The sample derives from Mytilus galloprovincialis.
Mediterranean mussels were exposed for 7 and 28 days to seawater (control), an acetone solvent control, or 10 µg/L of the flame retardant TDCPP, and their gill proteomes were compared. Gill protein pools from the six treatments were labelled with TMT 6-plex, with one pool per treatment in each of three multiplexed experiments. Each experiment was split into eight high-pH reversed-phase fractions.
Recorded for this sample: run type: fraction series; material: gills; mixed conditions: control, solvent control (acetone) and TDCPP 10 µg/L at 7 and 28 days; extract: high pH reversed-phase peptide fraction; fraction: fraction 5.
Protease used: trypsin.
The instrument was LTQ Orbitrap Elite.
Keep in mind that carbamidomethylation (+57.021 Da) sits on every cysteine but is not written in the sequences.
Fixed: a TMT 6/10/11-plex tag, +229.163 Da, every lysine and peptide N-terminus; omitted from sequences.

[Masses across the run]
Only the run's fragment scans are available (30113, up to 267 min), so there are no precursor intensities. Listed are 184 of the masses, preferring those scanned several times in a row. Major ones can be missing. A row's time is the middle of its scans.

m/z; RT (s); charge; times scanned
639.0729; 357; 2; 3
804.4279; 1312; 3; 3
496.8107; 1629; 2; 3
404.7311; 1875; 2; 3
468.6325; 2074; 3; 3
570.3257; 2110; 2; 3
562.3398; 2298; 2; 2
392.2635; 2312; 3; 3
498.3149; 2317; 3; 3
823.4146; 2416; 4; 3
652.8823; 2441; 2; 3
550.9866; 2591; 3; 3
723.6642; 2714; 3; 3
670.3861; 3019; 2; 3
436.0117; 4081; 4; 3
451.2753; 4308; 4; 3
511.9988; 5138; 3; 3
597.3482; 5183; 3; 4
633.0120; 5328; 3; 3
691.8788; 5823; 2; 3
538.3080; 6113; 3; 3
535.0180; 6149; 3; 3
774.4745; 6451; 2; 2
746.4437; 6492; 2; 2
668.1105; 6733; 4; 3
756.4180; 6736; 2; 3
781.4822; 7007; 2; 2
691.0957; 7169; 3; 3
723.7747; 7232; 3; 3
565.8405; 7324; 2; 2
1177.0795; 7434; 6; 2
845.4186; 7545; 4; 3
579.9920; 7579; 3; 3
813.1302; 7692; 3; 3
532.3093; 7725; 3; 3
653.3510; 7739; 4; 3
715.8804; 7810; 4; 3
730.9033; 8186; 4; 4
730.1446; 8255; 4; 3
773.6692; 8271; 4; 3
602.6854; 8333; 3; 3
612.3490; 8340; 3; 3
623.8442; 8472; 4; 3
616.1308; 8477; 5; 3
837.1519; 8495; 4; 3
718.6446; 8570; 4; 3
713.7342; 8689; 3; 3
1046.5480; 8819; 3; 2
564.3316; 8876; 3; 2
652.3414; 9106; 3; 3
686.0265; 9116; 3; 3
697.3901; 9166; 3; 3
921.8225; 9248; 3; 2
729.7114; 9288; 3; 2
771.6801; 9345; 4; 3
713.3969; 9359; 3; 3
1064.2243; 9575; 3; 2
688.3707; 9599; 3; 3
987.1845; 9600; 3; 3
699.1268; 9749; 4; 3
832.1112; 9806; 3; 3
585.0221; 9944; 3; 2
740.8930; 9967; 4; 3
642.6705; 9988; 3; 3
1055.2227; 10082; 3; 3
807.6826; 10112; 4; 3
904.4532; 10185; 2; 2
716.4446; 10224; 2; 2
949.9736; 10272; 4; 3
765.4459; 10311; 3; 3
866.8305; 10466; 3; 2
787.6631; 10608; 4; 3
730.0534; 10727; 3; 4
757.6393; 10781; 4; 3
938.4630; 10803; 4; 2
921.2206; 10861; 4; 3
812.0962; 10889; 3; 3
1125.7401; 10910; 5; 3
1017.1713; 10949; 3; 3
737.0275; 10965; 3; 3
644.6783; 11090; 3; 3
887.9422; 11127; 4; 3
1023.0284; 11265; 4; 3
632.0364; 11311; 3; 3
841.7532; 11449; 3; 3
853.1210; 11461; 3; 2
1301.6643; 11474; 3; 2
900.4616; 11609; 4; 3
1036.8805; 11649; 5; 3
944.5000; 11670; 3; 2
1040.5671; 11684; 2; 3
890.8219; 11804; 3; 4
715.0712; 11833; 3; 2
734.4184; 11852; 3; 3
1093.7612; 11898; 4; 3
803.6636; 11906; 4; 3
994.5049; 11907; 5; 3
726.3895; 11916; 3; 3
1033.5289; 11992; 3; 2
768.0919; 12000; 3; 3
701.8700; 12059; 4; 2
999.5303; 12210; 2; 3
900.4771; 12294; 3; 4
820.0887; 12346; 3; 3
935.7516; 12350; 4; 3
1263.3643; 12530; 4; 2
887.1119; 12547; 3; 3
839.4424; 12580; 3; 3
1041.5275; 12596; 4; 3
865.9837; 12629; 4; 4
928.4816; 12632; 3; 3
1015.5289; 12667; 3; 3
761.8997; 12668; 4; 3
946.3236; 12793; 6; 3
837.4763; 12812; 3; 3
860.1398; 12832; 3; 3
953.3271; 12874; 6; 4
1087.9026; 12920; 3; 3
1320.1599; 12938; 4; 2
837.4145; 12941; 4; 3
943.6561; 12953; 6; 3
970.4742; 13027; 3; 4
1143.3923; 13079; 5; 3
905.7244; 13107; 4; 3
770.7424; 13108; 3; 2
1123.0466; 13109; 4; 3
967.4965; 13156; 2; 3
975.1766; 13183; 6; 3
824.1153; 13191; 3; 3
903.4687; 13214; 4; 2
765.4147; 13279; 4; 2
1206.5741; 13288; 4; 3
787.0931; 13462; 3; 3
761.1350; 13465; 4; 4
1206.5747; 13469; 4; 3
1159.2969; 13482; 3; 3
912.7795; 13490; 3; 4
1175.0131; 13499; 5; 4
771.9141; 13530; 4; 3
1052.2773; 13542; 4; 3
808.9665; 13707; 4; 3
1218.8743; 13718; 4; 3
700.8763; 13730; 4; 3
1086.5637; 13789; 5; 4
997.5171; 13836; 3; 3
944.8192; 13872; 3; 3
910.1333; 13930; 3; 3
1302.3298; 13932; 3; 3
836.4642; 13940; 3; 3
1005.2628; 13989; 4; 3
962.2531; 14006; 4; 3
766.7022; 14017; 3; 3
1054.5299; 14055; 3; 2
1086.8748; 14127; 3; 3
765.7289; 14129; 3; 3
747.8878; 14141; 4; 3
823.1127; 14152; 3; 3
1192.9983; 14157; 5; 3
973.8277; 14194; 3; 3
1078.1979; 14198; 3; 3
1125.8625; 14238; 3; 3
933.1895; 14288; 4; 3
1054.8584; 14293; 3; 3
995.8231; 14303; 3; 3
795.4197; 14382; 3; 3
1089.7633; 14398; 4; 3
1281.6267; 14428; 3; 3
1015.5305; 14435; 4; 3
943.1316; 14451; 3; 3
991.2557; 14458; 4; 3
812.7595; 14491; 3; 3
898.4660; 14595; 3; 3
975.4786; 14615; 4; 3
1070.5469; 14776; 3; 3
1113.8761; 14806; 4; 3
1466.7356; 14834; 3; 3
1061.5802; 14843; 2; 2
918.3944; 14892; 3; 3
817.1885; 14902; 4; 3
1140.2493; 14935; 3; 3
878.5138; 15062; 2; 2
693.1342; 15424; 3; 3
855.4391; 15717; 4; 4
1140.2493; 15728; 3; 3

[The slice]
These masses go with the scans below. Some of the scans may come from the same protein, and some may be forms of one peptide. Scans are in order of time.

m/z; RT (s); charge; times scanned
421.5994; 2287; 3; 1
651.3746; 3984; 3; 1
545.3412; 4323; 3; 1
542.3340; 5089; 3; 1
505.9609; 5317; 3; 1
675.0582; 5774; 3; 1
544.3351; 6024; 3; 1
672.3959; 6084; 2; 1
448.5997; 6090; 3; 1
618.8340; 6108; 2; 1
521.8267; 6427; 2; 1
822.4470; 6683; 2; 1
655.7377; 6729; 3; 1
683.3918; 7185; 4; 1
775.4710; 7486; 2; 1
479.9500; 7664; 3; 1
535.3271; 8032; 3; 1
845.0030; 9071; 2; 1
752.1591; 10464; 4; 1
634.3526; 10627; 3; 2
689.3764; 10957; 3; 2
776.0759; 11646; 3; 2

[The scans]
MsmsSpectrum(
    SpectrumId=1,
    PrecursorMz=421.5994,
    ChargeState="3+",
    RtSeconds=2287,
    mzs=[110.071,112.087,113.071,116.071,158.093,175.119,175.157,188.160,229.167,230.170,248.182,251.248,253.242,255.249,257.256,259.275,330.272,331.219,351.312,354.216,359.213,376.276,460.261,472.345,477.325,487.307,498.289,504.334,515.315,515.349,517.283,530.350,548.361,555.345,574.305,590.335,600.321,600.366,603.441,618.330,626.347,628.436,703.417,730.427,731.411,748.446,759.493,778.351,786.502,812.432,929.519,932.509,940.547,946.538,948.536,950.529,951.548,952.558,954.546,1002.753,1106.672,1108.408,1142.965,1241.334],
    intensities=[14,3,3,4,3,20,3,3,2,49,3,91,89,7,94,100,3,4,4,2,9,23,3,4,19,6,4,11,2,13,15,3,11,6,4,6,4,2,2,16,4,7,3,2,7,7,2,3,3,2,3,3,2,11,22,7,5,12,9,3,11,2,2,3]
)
Identified fragments: y1 +R = 175.119 | b1 +E = 359.213 | b2 +T = 460.261 | b3 +G = 517.283 | b4 +T = 618.330 | b5 +L = 731.411 | y1-17 = 158.093 | y2-17 = 515.349 | y3-17 = 628.436 | y5-17 = 786.502 | b4-18 = 600.321 | a1 = 331.219 | a4 = 590.335 | a5 = 703.417 | immonium R-17 = 112.087 | whole tag = 230.170
Assignment: ETGTLKR
Confidence: 0.85
Alternatives: something unlisted [0.15]

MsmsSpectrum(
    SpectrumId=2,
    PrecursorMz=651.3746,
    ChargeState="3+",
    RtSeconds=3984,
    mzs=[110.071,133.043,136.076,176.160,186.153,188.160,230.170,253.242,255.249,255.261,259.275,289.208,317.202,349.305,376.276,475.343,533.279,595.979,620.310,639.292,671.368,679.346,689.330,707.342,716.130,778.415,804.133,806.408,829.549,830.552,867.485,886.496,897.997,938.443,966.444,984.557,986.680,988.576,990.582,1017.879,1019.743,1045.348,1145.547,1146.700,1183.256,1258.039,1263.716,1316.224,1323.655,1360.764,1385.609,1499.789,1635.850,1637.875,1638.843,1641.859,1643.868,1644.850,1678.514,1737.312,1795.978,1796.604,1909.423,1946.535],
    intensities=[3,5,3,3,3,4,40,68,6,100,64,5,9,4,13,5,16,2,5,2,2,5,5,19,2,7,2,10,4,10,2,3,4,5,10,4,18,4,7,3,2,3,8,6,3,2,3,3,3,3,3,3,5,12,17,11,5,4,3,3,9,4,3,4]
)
Identified fragments: y1 +K = 376.276 | y2 +V = 475.343 | y5 +PGK = 986.680 | y6 +C = 1146.700 | b1 +S = 317.202 | b3 +TD = 533.279 | b4 +S = 620.310 | b5 +S = 707.342 | b6 +V = 806.408 | b7 +C = 966.444 | b5-18 = 689.330 | a1 = 289.208 | a5 = 679.346 | a6 = 778.415 | a7 = 938.443 | immonium C(cam) = 133.043 | whole tag = 230.170
Assignment: STDSSVCPGKVK
Confidence: 0.99
Alternatives: none in contention

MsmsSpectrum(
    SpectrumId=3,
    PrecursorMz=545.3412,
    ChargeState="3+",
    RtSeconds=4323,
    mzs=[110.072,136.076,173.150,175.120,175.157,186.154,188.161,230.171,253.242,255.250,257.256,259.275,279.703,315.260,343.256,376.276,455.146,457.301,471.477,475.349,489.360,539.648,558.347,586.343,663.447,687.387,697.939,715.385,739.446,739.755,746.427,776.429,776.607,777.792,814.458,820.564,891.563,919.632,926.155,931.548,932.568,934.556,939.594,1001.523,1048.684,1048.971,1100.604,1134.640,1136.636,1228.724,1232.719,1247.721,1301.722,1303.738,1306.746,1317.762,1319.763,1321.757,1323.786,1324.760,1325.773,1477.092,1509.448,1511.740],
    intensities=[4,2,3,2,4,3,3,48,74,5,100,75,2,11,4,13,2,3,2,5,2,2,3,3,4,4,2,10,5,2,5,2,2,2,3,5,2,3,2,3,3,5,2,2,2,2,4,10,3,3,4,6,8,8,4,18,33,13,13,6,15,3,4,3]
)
Identified fragments: y1 +K = 376.276 | y3 +SK = 820.564 | y4 +V = 919.632 | y5 +E = 1048.684 | b1 +I = 343.256 | b2 +N = 457.301 | b3 +E = 586.343 | b4 +E = 715.385 | b5 +V = 814.458 | a1 = 315.260 | a3 = 558.347 | a4 = 687.387 | whole tag = 230.171
Assignment: INEEVSKK
Confidence: 0.90
Alternatives: none in contention

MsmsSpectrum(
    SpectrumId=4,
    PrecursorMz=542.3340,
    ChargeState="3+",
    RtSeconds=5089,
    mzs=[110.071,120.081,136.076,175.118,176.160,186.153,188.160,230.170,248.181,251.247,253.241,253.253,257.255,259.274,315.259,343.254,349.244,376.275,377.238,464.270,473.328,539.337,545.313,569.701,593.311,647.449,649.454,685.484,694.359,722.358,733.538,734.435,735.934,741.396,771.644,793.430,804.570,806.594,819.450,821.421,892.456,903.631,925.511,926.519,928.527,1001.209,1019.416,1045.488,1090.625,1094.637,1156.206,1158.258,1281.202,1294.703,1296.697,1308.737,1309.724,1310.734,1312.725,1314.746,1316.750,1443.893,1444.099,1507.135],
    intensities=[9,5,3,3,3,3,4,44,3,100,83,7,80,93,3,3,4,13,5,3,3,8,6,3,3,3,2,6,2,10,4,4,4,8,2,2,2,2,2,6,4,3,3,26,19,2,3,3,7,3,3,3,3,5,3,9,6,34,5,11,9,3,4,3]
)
Identified fragments: y1 +K = 376.275 | y2 +K = 733.538 | y3 +A = 804.570 | y4 +V = 903.631 | b1 +F = 377.238 | b2 +S = 464.270 | b3 +E = 593.311 | b4 +E = 722.358 | b5 +V = 821.421 | b6 +A = 892.456 | a1 = 349.244 | a4 = 694.359 | a5 = 793.430 | immonium F = 120.081 | whole tag = 230.170
Assignment: FSEEVAKK
Confidence: 0.90
Alternatives: none in contention

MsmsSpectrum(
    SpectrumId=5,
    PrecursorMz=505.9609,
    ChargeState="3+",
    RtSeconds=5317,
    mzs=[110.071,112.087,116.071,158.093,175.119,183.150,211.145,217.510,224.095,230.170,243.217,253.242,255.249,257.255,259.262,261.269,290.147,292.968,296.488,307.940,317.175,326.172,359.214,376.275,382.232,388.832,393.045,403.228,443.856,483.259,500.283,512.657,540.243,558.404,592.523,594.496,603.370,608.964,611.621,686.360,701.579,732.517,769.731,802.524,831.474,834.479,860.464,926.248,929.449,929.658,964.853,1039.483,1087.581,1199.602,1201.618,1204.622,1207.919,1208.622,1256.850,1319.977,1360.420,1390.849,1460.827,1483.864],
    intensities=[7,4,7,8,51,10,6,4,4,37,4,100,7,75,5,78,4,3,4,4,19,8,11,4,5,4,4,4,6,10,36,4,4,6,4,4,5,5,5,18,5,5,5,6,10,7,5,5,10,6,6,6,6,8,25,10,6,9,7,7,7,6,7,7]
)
Identified fragments: y1 +R = 175.119 | y2 +D = 290.147 | y3 +L = 403.228 | y4 +P = 500.283 | y5 +W = 686.360 | y7 +NE = 929.449 | y1-17 = 158.093 | y4-17 = 483.259 | a3 = 802.524 | immonium R-17 = 112.087 | whole tag = 230.170
Assignment: KNEWPLDR
Confidence: 0.99
Alternatives: none in contention

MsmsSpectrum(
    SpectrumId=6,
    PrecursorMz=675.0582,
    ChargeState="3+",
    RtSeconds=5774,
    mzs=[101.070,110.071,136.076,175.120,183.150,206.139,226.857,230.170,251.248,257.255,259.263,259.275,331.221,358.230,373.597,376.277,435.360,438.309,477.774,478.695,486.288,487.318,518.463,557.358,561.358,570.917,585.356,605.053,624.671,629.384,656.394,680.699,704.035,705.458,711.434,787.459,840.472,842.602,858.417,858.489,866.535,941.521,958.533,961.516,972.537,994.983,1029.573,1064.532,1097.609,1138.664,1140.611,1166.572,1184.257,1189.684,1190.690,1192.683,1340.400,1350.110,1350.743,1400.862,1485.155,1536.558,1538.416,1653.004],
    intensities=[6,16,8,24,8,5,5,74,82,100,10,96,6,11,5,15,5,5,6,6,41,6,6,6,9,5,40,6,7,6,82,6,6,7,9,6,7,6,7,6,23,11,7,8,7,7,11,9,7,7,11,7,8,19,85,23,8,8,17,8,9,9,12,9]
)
Identified fragments: y1 +R = 175.120 | y2 +R = 331.221 | y5 +ANI = 629.384 | y9 = 1029.573 | b1 +Q = 358.230 | b2 +Q = 486.288 | b3 +V = 585.356 | b4 +A = 656.394 | b6 +PL = 866.535 | y6-17 = 711.434 | y7-17 = 840.472 | y8-17 = 941.521 | y10-17 = 1140.611 | y12-17 = 1350.743 | a3 = 557.358 | immonium Q = 101.070 | whole tag = 230.170
Assignment: QQVAPLQATEVANIRR
Confidence: 0.99
Alternatives: none in contention

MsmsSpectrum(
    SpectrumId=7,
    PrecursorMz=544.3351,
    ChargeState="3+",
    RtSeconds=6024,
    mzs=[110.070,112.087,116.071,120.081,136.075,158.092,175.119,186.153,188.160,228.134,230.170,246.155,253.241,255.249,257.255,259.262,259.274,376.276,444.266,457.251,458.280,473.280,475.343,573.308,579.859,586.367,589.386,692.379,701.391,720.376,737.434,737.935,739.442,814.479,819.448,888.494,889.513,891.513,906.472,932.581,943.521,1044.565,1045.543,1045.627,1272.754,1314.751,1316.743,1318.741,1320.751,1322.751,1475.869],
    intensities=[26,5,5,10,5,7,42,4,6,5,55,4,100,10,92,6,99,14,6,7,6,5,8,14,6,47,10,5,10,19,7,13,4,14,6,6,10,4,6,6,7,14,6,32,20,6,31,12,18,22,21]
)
Identified fragments: y1 +R = 175.119 | y2 +A = 246.155 | y4 +NL = 473.280 | y5 +I = 586.367 | y6 +D = 701.391 | y7 +I = 814.479 | y8 +E = 943.521 | y9 +T = 1044.565 | b5 = 1045.627 | b6^2 +I = 579.859 | b7 +N = 1272.754 | y1-17 = 158.092 | immonium R-17 = 112.087 | whole tag = 230.170
Assignment: KTEIDINLAR
Confidence: 0.99
Alternatives: none in contention
Looks chimeric with: VDEFVSHNVK/3 at m/z 544.64, with y1 = 376.276 | b2 = 444.266 | y2 = 475.343 | b3 = 573.308 | y3 = 589.386 | b4 = 720.376 | b5 = 819.448 | b6 = 906.472

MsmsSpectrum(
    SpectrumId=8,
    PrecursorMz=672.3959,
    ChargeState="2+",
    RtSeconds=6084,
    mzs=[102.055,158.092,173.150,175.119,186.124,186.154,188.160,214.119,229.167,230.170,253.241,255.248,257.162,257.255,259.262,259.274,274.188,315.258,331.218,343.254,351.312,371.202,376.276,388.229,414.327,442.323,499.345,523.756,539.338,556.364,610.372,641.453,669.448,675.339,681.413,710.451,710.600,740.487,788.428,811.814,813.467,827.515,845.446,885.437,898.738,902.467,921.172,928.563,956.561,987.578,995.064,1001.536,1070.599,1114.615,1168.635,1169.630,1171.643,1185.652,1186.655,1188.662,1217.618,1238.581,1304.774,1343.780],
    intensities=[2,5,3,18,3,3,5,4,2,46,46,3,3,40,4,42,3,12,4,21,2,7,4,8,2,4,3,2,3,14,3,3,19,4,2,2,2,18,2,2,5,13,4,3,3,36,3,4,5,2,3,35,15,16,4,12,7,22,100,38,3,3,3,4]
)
Identified fragments: y1 +R = 175.119 | y2 +V = 274.188 | y3 +N = 388.229 | y6 +ASE = 675.339 | y7 +L = 788.428 | y8 +G = 845.446 | y9 +G = 902.467 | y10 +V = 1001.536 | b1 +L = 343.254 | b2 +V = 442.323 | b3 +G = 499.345 | b4 +G = 556.364 | b5 +L = 669.448 | b6 +A = 740.487 | b7 +S = 827.515 | b8 +E = 956.561 | b9 +N = 1070.599 | y1-17 = 158.092 | y2-17 = 257.162 | y3-17 = 371.202 | y9-17 = 885.437 | a1 = 315.258 | a2 = 414.327 | a5 = 641.453 | a8 = 928.563 | prec = 1343.780 | VGG internal = 214.119 | immonium E = 102.055 | whole tag = 230.170
Assignment: LVGGLASENVR
Confidence: 0.99
Alternatives: none in contention

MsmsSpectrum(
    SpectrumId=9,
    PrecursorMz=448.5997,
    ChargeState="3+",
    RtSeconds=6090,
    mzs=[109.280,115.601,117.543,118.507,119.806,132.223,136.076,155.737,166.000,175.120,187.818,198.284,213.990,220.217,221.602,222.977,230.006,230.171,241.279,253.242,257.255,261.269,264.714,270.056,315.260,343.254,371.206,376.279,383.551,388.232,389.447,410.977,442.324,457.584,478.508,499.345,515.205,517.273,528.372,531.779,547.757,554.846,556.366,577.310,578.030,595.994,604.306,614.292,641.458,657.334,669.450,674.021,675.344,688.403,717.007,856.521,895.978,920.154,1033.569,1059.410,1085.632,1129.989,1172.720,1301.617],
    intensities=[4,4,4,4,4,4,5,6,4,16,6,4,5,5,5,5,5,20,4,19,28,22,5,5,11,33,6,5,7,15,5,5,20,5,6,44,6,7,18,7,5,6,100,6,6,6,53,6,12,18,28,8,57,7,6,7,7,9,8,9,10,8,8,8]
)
Same neutral mass as scan 8, in a different charge state and at about the same time. Recurring here: that scan's b1, b2, b3, b4, b5, y1, y3 and y6.
Identified fragments: y1 +R = 175.120 | y3 +NV = 388.232 | y4 +E = 517.273 | y5 +S = 604.306 | y6 +A = 675.344 | b1 +L = 343.254 | b2 +V = 442.324 | b3 +G = 499.345 | b4 +G = 556.366 | b5 +L = 669.450 | y3-17 = 371.206 | y6-18 = 657.334 | a1 = 315.260 | a4 = 528.372 | a5 = 641.458 | whole tag = 230.171
Assignment: LVGGLASENVR
Confidence: 0.99
Alternatives: none in contention

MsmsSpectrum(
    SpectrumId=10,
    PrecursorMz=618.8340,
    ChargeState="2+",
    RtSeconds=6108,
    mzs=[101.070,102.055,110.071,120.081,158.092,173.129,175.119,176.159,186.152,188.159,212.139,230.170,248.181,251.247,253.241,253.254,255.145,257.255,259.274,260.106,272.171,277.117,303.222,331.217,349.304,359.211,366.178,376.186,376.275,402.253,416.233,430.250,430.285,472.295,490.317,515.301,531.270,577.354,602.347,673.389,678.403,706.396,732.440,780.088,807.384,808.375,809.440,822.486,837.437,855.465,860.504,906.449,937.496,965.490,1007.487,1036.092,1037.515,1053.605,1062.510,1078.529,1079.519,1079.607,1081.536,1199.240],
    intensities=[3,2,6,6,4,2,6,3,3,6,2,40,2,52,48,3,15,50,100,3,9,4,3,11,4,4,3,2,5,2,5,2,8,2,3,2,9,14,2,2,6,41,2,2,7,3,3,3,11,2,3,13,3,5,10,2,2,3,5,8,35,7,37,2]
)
Identified fragments: y1 +R = 175.119 | y2 +P = 272.171 | y4 +MQ = 531.270 | y6 +FE = 807.384 | y7 +V = 906.449 | b1 +T = 331.217 | b2 +V = 430.285 | b3 +F = 577.354 | b4 +E = 706.396 | b5 +M = 837.437 | b6 +Q = 965.490 | y1-17 = 158.092 | y2-17 = 255.145 | a1 = 303.222 | a4 = 678.403 | a5 = 809.440 | a6 = 937.496 | VFE internal = 376.186 | immonium Q = 101.070 | immonium E = 102.055 | immonium F = 120.081 | whole tag = 230.170
Assignment: TVFEMQPR
Confidence: 0.99
Alternatives: none in contention

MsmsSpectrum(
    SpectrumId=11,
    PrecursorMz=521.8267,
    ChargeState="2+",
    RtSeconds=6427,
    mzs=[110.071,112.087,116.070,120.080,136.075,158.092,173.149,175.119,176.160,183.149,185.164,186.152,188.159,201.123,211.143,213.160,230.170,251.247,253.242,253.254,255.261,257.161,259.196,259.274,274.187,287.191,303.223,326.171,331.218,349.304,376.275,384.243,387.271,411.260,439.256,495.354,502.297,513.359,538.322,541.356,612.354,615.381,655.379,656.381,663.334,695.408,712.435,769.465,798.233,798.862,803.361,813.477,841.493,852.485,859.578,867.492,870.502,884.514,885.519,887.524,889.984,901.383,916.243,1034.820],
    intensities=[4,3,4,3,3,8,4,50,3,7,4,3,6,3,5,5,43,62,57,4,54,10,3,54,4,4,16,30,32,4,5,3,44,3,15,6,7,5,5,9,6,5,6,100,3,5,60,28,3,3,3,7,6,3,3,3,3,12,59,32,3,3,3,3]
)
Identified fragments: y1 +R = 175.119 | y2 +V = 274.187 | y3 +L = 387.271 | y4 +D = 502.297 | y5 +I = 615.381 | y6 +P = 712.435 | b1 +T = 331.218 | b3 +PI = 541.356 | b4 +D = 656.381 | b5 +L = 769.465 | y1-17 = 158.092 | y2-17 = 257.161 | y6-17 = 695.408 | a1 = 303.223 | a3 = 513.359 | PI-28 internal = 183.149 | LV-28 internal = 185.164 | PI internal = 211.143 | LV internal = 213.160 | PID internal = 326.171 | PIDL internal = 439.256 | PIDLV internal = 538.322 | immonium R-17 = 112.087 | whole tag = 230.170
Assignment: TPIDLVR
Confidence: 0.98
Alternatives: none in contention

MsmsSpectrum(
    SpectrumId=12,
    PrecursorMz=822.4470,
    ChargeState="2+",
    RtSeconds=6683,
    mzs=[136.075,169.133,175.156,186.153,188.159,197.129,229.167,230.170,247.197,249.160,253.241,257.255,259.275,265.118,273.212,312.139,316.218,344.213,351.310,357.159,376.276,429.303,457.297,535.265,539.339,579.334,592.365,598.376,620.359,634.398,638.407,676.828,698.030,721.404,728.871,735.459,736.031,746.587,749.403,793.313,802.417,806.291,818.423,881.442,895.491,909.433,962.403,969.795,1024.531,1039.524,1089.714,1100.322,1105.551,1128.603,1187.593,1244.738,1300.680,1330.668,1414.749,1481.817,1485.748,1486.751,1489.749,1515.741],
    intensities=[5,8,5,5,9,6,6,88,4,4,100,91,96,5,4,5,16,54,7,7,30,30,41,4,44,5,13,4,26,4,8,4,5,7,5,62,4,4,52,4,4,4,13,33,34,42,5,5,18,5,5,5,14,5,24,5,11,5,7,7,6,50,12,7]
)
Identified fragments: y1 +K = 376.276 | y2 +Y = 539.339 | y3 +V = 638.407 | y4 +P = 735.459 | y5 +C = 895.491 | y6 +E = 1024.531 | y7 +Y = 1187.593 | y8 +I = 1300.680 | b1 +N = 344.213 | b2 +I = 457.297 | b3 +Y = 620.359 | b4 +E = 749.403 | b5 +C = 909.433 | b7 +PV = 1105.551 | a1 = 316.218 | a2 = 429.303 | a3 = 592.365 | a4 = 721.404 | a5 = 881.442 | PV-28 internal = 169.133 | PV internal = 197.129 | CPV internal = 357.159 | immonium Y = 136.075 | whole tag = 230.170
Assignment: NIYECPVYK
Confidence: 0.99
Alternatives: none in contention

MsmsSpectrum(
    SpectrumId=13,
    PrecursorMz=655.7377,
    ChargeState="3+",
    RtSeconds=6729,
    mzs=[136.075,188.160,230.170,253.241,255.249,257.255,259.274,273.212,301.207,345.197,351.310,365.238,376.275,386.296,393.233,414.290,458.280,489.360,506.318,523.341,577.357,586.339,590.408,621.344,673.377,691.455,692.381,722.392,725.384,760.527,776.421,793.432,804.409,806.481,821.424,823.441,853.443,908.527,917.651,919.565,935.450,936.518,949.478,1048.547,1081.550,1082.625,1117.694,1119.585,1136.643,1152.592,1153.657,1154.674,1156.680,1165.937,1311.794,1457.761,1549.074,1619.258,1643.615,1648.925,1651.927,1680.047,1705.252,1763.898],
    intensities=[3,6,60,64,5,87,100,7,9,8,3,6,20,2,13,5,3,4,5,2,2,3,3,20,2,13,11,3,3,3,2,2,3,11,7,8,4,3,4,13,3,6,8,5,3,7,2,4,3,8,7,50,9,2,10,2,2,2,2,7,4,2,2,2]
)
Identified fragments: y1 +K = 376.275 | y4 +ALK = 917.651 | b1 +A = 301.207 | b2 +I = 414.290 | b3 +Y = 577.357 | b4 +D = 692.381 | b5 +E = 821.424 | b6 +Q = 949.478 | b7 +V = 1048.547 | b8 +A = 1119.585 | a1 = 273.212 | a2 = 386.296 | a5 = 793.432 | immonium Y = 136.075 | whole tag = 230.170
Assignment: AIYDEQVALKK
Confidence: 0.90
Alternatives: none in contention

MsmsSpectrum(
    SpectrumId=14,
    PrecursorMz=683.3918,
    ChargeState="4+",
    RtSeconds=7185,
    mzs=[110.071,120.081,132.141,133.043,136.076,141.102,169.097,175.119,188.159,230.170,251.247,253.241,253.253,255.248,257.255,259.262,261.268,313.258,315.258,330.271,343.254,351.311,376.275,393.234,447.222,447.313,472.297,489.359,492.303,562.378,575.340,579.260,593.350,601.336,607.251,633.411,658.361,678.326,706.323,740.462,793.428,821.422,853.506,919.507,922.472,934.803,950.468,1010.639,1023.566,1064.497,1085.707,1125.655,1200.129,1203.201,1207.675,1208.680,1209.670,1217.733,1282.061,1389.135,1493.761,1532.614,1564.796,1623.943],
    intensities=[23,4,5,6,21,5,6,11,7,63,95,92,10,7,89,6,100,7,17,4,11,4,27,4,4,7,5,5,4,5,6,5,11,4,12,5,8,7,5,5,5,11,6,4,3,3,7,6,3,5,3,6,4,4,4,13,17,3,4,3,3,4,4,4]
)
Identified fragments: y1 +K = 376.275 | y4 +YNK = 1010.639 | y5 +D = 1125.655 | b1 +L = 343.254 | b2 +E = 472.297 | b3 +E = 601.336 | b4 +G = 658.361 | b5 +Y = 821.422 | b6 +E = 950.468 | a1 = 315.258 | a5 = 793.428 | a6 = 922.472 | immonium Y = 136.076 | whole tag = 230.170
Assignment: LEEGYENALKDYNKK
Confidence: 0.90
Alternatives: none in contention

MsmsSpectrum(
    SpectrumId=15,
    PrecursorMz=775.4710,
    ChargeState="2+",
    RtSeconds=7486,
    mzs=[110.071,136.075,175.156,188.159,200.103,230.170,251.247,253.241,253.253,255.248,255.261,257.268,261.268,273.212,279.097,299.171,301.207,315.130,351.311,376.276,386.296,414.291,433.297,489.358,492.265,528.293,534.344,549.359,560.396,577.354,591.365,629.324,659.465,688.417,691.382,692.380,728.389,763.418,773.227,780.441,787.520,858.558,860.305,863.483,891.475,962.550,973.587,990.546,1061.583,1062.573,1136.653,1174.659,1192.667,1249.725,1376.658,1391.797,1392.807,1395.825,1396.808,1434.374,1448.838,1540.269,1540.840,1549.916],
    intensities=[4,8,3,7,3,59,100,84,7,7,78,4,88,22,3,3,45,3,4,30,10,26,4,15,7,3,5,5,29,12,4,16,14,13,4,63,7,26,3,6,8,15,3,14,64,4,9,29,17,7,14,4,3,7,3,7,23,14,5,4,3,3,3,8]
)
Identified fragments: y1 +K = 376.276 | y2 +I = 489.358 | y3 +A = 560.396 | y4 +V = 659.465 | y5 +Q = 787.520 | y6 +A = 858.558 | y7 +D = 973.587 | y8 +Y = 1136.653 | y9 +I = 1249.725 | b1 +A = 301.207 | b2 +I = 414.291 | b3 +Y = 577.354 | b4 +D = 692.380 | b5 +A = 763.418 | b6 +Q = 891.475 | b7 +V = 990.546 | b8 +A = 1061.583 | b9 +I = 1174.659 | a1 = 273.212 | a2 = 386.296 | a3 = 549.359 | a6 = 863.483 | a7 = 962.550 | AQ internal = 200.103 | YD internal = 279.097 | AQV internal = 299.171 | DAQ internal = 315.130 | immonium Y = 136.075 | whole tag = 230.170
Assignment: AIYDAQVAIK
Confidence: 0.99
Alternatives: none in contention

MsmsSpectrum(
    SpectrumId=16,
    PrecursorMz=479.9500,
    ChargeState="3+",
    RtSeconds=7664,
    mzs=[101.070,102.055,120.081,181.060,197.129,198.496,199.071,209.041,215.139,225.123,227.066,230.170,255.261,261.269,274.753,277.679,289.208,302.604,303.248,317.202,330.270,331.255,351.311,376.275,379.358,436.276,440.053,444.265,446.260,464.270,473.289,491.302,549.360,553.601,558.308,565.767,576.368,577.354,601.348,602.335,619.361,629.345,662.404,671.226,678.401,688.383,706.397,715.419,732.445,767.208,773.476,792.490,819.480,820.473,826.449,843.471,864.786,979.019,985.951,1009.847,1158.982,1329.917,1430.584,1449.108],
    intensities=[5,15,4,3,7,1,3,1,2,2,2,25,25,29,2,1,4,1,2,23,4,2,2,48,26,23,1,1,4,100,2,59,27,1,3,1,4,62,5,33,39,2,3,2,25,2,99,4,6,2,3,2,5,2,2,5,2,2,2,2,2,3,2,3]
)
Identified fragments: y1 +K = 376.275 | y2 +D = 491.302 | y3 +Q = 619.361 | y4 +L = 732.445 | b1 +S = 317.202 | b2 +F = 464.270 | b3 +I = 577.354 | b4 +E = 706.397 | b5 +L = 819.480 | y2-18 = 473.289 | y3-18 = 601.348 | y3-17 = 602.335 | y4-17 = 715.419 | y5-18 = 843.471 | b2-18 = 446.260 | b4-18 = 688.383 | a1 = 289.208 | a2 = 436.276 | a3 = 549.360 | a4 = 678.401 | immonium Q = 101.070 | immonium E = 102.055 | immonium F = 120.081 | whole tag = 230.170
Assignment: SFIELQDK
Confidence: 0.99
Alternatives: none in contention

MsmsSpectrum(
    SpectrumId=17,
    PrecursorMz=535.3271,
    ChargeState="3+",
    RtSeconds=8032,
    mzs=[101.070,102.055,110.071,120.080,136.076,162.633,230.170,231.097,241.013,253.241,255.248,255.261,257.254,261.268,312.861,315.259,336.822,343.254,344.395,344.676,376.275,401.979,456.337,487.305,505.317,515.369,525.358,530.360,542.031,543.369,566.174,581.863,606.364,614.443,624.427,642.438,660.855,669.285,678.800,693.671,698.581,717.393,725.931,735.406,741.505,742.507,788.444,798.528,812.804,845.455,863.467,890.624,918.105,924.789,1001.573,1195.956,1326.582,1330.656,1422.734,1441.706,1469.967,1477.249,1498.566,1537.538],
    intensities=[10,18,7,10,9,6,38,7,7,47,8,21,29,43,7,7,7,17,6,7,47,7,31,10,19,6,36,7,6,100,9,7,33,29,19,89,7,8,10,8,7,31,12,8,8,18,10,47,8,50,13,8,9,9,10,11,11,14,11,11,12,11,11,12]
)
Identified fragments: y1 +K = 376.275 | y2 +E = 505.317 | y3 +T = 606.364 | y4 +E = 735.406 | y6 +GA = 863.467 | b1 +L = 343.254 | b2 +I = 456.337 | b3 +S = 543.369 | b4 +V = 642.438 | b5 +V = 741.505 | b6 +G = 798.528 | y2-18 = 487.305 | y4-18 = 717.393 | y6-18 = 845.455 | b3-18 = 525.358 | b4-18 = 624.427 | a1 = 315.259 | a4 = 614.443 | ET internal = 231.097 | immonium E = 102.055 | whole tag = 230.170
Assignment: LISVVGAETEK
Confidence: 0.99
Alternatives: none in contention

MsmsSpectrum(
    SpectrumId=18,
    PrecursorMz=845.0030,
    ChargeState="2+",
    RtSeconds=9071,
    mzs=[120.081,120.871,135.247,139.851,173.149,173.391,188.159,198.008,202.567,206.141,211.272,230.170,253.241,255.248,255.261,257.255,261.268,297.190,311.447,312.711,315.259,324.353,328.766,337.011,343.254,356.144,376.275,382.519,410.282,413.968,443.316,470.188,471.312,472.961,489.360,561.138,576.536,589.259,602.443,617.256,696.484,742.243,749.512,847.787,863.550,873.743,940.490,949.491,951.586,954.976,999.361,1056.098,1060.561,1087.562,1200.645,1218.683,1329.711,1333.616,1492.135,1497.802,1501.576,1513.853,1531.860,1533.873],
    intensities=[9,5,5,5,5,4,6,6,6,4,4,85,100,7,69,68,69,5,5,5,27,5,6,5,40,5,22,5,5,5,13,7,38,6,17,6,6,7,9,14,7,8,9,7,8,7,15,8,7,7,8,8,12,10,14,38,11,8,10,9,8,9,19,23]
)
Identified fragments: y1 +K = 376.275 | y2 +L = 489.360 | y3 +I = 602.443 | y4 +F = 749.512 | y5 +N = 863.550 | y8 +PEE = 1218.683 | b1 +L = 343.254 | b2 +Q = 471.312 | b6 = 940.490 | b7 +F = 1087.562 | b8 +I = 1200.645 | a1 = 315.259 | a2 = 443.316 | PEE internal = 356.144 | PEEN internal = 470.188 | PEENF internal = 617.256 | immonium F = 120.081 | whole tag = 230.170
Assignment: LQPEENFILK
Confidence: 0.99
Alternatives: none in contention

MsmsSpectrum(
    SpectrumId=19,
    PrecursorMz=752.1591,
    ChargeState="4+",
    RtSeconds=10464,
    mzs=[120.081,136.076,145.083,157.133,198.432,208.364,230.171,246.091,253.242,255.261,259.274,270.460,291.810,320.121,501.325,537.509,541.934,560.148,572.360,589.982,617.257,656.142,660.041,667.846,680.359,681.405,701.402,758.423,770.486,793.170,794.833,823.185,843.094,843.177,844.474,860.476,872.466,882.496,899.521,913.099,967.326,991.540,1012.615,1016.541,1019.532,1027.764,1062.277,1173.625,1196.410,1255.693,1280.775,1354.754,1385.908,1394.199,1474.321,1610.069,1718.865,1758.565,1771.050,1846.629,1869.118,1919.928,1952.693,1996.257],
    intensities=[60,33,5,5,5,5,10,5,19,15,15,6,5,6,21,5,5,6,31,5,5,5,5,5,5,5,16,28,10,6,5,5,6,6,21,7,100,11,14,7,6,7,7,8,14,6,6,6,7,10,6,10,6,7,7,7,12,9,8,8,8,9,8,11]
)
Identified fragments: y4 = 770.486 | y5 +E = 899.521 | y6 +L = 1012.615 | y8 +EN = 1255.693 | y9 +V = 1354.754 | b3 +LSA = 501.325 | b4 +A = 572.360 | b5 +E = 701.402 | b6 +G = 758.423 | b7 +N = 872.466 | b8 +F = 1019.532 | y5-17 = 882.496 | a7 = 844.474 | a8 = 991.540 | immonium F = 120.081 | immonium Y = 136.076 | whole tag = 230.171
Assignment: LSAAEGNFLGDYALVENLEHTKR
Confidence: 0.99
Alternatives: none in contention

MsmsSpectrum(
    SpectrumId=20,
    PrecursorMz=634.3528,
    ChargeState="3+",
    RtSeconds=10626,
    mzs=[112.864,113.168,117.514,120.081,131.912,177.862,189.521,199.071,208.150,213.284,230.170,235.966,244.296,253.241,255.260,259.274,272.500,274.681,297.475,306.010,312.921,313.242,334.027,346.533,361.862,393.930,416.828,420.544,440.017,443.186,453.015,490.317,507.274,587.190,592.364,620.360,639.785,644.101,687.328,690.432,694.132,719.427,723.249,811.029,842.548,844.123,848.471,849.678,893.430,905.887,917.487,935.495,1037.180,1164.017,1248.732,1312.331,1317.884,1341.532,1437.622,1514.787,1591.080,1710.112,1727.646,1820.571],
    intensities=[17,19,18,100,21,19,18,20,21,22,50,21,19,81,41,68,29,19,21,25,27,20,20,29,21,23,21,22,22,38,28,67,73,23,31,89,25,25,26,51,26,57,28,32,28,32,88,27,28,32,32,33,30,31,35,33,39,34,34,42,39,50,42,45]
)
Identified fragments: y2 +NK = 490.317 | y4 +SL = 690.432 | b2 +YN = 507.274 | b3 +I = 620.360 | b4 +V = 719.427 | b5 +E = 848.471 | b6 +S = 935.495 | b6-18 = 917.487 | a3 = 592.364 | immonium F = 120.081 | whole tag = 230.170
Assignment: YNIVESFESLNK
Confidence: 0.99
Alternatives: none in contention

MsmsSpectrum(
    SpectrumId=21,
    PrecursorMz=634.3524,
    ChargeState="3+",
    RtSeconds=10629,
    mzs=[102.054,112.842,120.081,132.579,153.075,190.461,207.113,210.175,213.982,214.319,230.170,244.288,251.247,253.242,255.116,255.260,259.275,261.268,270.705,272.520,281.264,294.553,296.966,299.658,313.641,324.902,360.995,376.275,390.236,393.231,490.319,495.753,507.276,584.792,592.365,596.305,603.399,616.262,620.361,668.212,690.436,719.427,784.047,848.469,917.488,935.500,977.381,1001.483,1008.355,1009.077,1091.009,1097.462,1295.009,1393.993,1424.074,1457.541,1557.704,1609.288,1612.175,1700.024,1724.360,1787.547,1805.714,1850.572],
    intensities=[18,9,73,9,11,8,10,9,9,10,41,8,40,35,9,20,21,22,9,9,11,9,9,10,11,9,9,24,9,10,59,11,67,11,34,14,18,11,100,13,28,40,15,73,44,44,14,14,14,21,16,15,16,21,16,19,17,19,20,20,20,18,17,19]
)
Same precursor as scan 20 and at about the same time. Shared peaks include that scan's b2, b3, b4, b5, b6, y2 and y4.
Identified fragments: y1 +K = 376.275 | y2 +N = 490.319 | y3 +L = 603.399 | y4 +S = 690.436 | b1 +Y = 393.231 | b2 +N = 507.276 | b3 +I = 620.361 | b4 +V = 719.427 | b5 +E = 848.469 | b6 +S = 935.500 | b6-18 = 917.488 | a3 = 592.365 | immonium E = 102.054 | immonium F = 120.081 | whole tag = 230.170
Assignment: YNIVESFESLNK
Confidence: 0.99
Alternatives: none in contention

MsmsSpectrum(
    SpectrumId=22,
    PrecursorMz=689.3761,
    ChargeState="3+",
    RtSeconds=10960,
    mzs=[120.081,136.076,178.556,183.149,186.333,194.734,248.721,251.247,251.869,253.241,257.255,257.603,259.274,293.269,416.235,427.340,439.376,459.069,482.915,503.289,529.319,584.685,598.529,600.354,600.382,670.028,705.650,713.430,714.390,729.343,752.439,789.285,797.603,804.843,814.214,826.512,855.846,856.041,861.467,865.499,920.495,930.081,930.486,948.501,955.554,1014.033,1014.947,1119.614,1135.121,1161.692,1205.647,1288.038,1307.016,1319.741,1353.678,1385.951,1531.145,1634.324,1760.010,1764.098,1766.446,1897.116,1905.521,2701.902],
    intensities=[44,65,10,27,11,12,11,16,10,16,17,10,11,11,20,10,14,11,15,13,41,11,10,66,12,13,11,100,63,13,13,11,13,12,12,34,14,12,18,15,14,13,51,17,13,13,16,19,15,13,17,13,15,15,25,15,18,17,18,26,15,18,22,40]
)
Identified fragments: y4 = 503.289 | y6 +PI = 713.430 | y7 +L = 826.512 | y8 +E = 955.554 | y10 +SY = 1205.647 | b2 +GE = 416.235 | b3 +L = 529.319 | b4 +A = 600.354 | b5 +N = 714.390 | b6 +F = 861.467 | b7 +S = 948.501 | b10 +YEL = 1353.678 | b7-18 = 930.486 | immonium F = 120.081 | immonium Y = 136.076
Assignment: GELANFSYELPISQIR
Confidence: 0.99
Alternatives: none in contention

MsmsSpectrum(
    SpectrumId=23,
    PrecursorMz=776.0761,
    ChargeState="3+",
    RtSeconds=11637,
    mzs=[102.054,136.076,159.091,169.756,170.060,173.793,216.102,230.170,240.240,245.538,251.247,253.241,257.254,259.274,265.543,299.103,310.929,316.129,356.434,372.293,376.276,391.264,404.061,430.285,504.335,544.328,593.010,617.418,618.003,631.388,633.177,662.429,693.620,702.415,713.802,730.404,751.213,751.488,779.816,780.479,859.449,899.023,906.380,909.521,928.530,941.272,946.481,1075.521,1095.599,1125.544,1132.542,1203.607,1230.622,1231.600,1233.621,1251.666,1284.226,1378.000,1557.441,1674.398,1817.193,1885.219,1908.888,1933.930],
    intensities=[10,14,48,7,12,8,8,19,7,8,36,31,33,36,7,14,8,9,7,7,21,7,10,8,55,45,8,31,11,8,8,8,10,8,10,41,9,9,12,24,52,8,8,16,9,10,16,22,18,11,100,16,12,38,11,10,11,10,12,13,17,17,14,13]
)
Identified fragments: y1 +K = 376.276 | y2 +Q = 504.335 | y3 +I = 617.418 | y4 +Y = 780.479 | y5 +E = 909.521 | y6 +W = 1095.599 | b2 +SL = 430.285 | b3 +N = 544.328 | b4 +W = 730.404 | b5 +E = 859.449 | b6 +S = 946.481 | b7 +E = 1075.521 | b8 +G = 1132.542 | b9 +V = 1231.600 | a4 = 702.415 | WE internal = 316.129 | immonium E = 102.054 | immonium Y = 136.076 | immonium W = 159.091 | whole tag = 230.170
Assignment: SLNWESEGVWEYIQK
Confidence: 0.99
Alternatives: none in contention

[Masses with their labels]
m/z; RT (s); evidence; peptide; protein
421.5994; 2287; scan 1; ETGTLKR; EDR1/CTR1/ARMC3-like peptidase-like domain-containing protein (A0A8B6FWK6)
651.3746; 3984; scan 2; STDSSVCPGKVK; SUEL-type lectin domain-containing protein (A0A8B6CG91)
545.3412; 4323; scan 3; INEEVSKK; a variant or close relative of Dynein heavy chain, axonemal (A0A8B6DPS1)
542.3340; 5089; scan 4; FSEEVAKK; Dynein heavy chain, axonemal (A0A8B6DPS1)
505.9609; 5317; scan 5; KNEWPLDR; Dynein heavy chain, axonemal (A0A8B6DPS1)
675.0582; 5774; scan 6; QQVAPLQATEVANIRR; Dynein heavy chain, axonemal (A0A8B6DPS1)
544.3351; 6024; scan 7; KTEIDINLAR; Dynein heavy chain, axonemal (A0A8B6DPS1)
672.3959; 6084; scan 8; LVGGLASENVR; Dynein heavy chain, axonemal (A0A8B6DPS1)
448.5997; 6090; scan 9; LVGGLASENVR; Dynein heavy chain, axonemal (A0A8B6DPS1)
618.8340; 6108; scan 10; TVFEMQPR; Dynein heavy chain, axonemal (A0A8B6DPS1)
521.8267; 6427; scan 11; TPIDLVR; Dynein heavy chain, axonemal (A0A8B6DPS1)
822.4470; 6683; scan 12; NIYECPVYK; Dynein heavy chain, axonemal (A0A8B6DPS1)
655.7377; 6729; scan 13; AIYDEQVALKK; a variant or close relative of Dynein heavy chain, axonemal (A0A8B6DPS1)
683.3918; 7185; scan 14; LEEGYENALKDYNKK; Dynein heavy chain, axonemal (A0A8B6DPS1)
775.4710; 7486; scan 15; AIYDAQVAIK; Dynein heavy chain, axonemal (A0A8B6DPS1)
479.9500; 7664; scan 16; SFIELQDK; Phenylalanyl-tRNA synthetase beta chain (A0A8B6HDM8)
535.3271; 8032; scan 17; LISVVGAETEK; Dynein heavy chain, axonemal (A0A8B6DPS1)
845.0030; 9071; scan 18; LQPEENFILK; Dynein heavy chain, axonemal (A0A8B6DPS1)
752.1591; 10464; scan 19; LSAAEGNFLGDYALVENLEHTKR; Dynein heavy chain, axonemal (A0A8B6DPS1)
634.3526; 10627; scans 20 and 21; YNIVESFESLNK; Dynein heavy chain, axonemal (A0A8B6DPS1)
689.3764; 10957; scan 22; GELANFSYELPISQIR; EDR1/CTR1/ARMC3-like peptidase-like domain-containing protein (A0A8B6FWK6)
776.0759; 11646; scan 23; SLNWESEGVWEYIQK; Dynein heavy chain, axonemal (A0A8B6DPS1)

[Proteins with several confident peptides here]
- Scans 1 and 22: 2 peptides of EDR1/CTR1/ARMC3-like peptidase-like domain-containing protein (MGAL_10B053277, A0A8B6FWK6). These scans cover residues 258-264 and 778-793 of its 887 residues.
- Scans 3, 4, 5, 6, 7, 8, 9, 10, 11, 12, 13, 14, 15, 17, 18, 19, 20, 21 and 23: 17 peptides of Dynein heavy chain, axonemal (MGAL_10B063050, A0A8B6DPS1) or of its close relatives.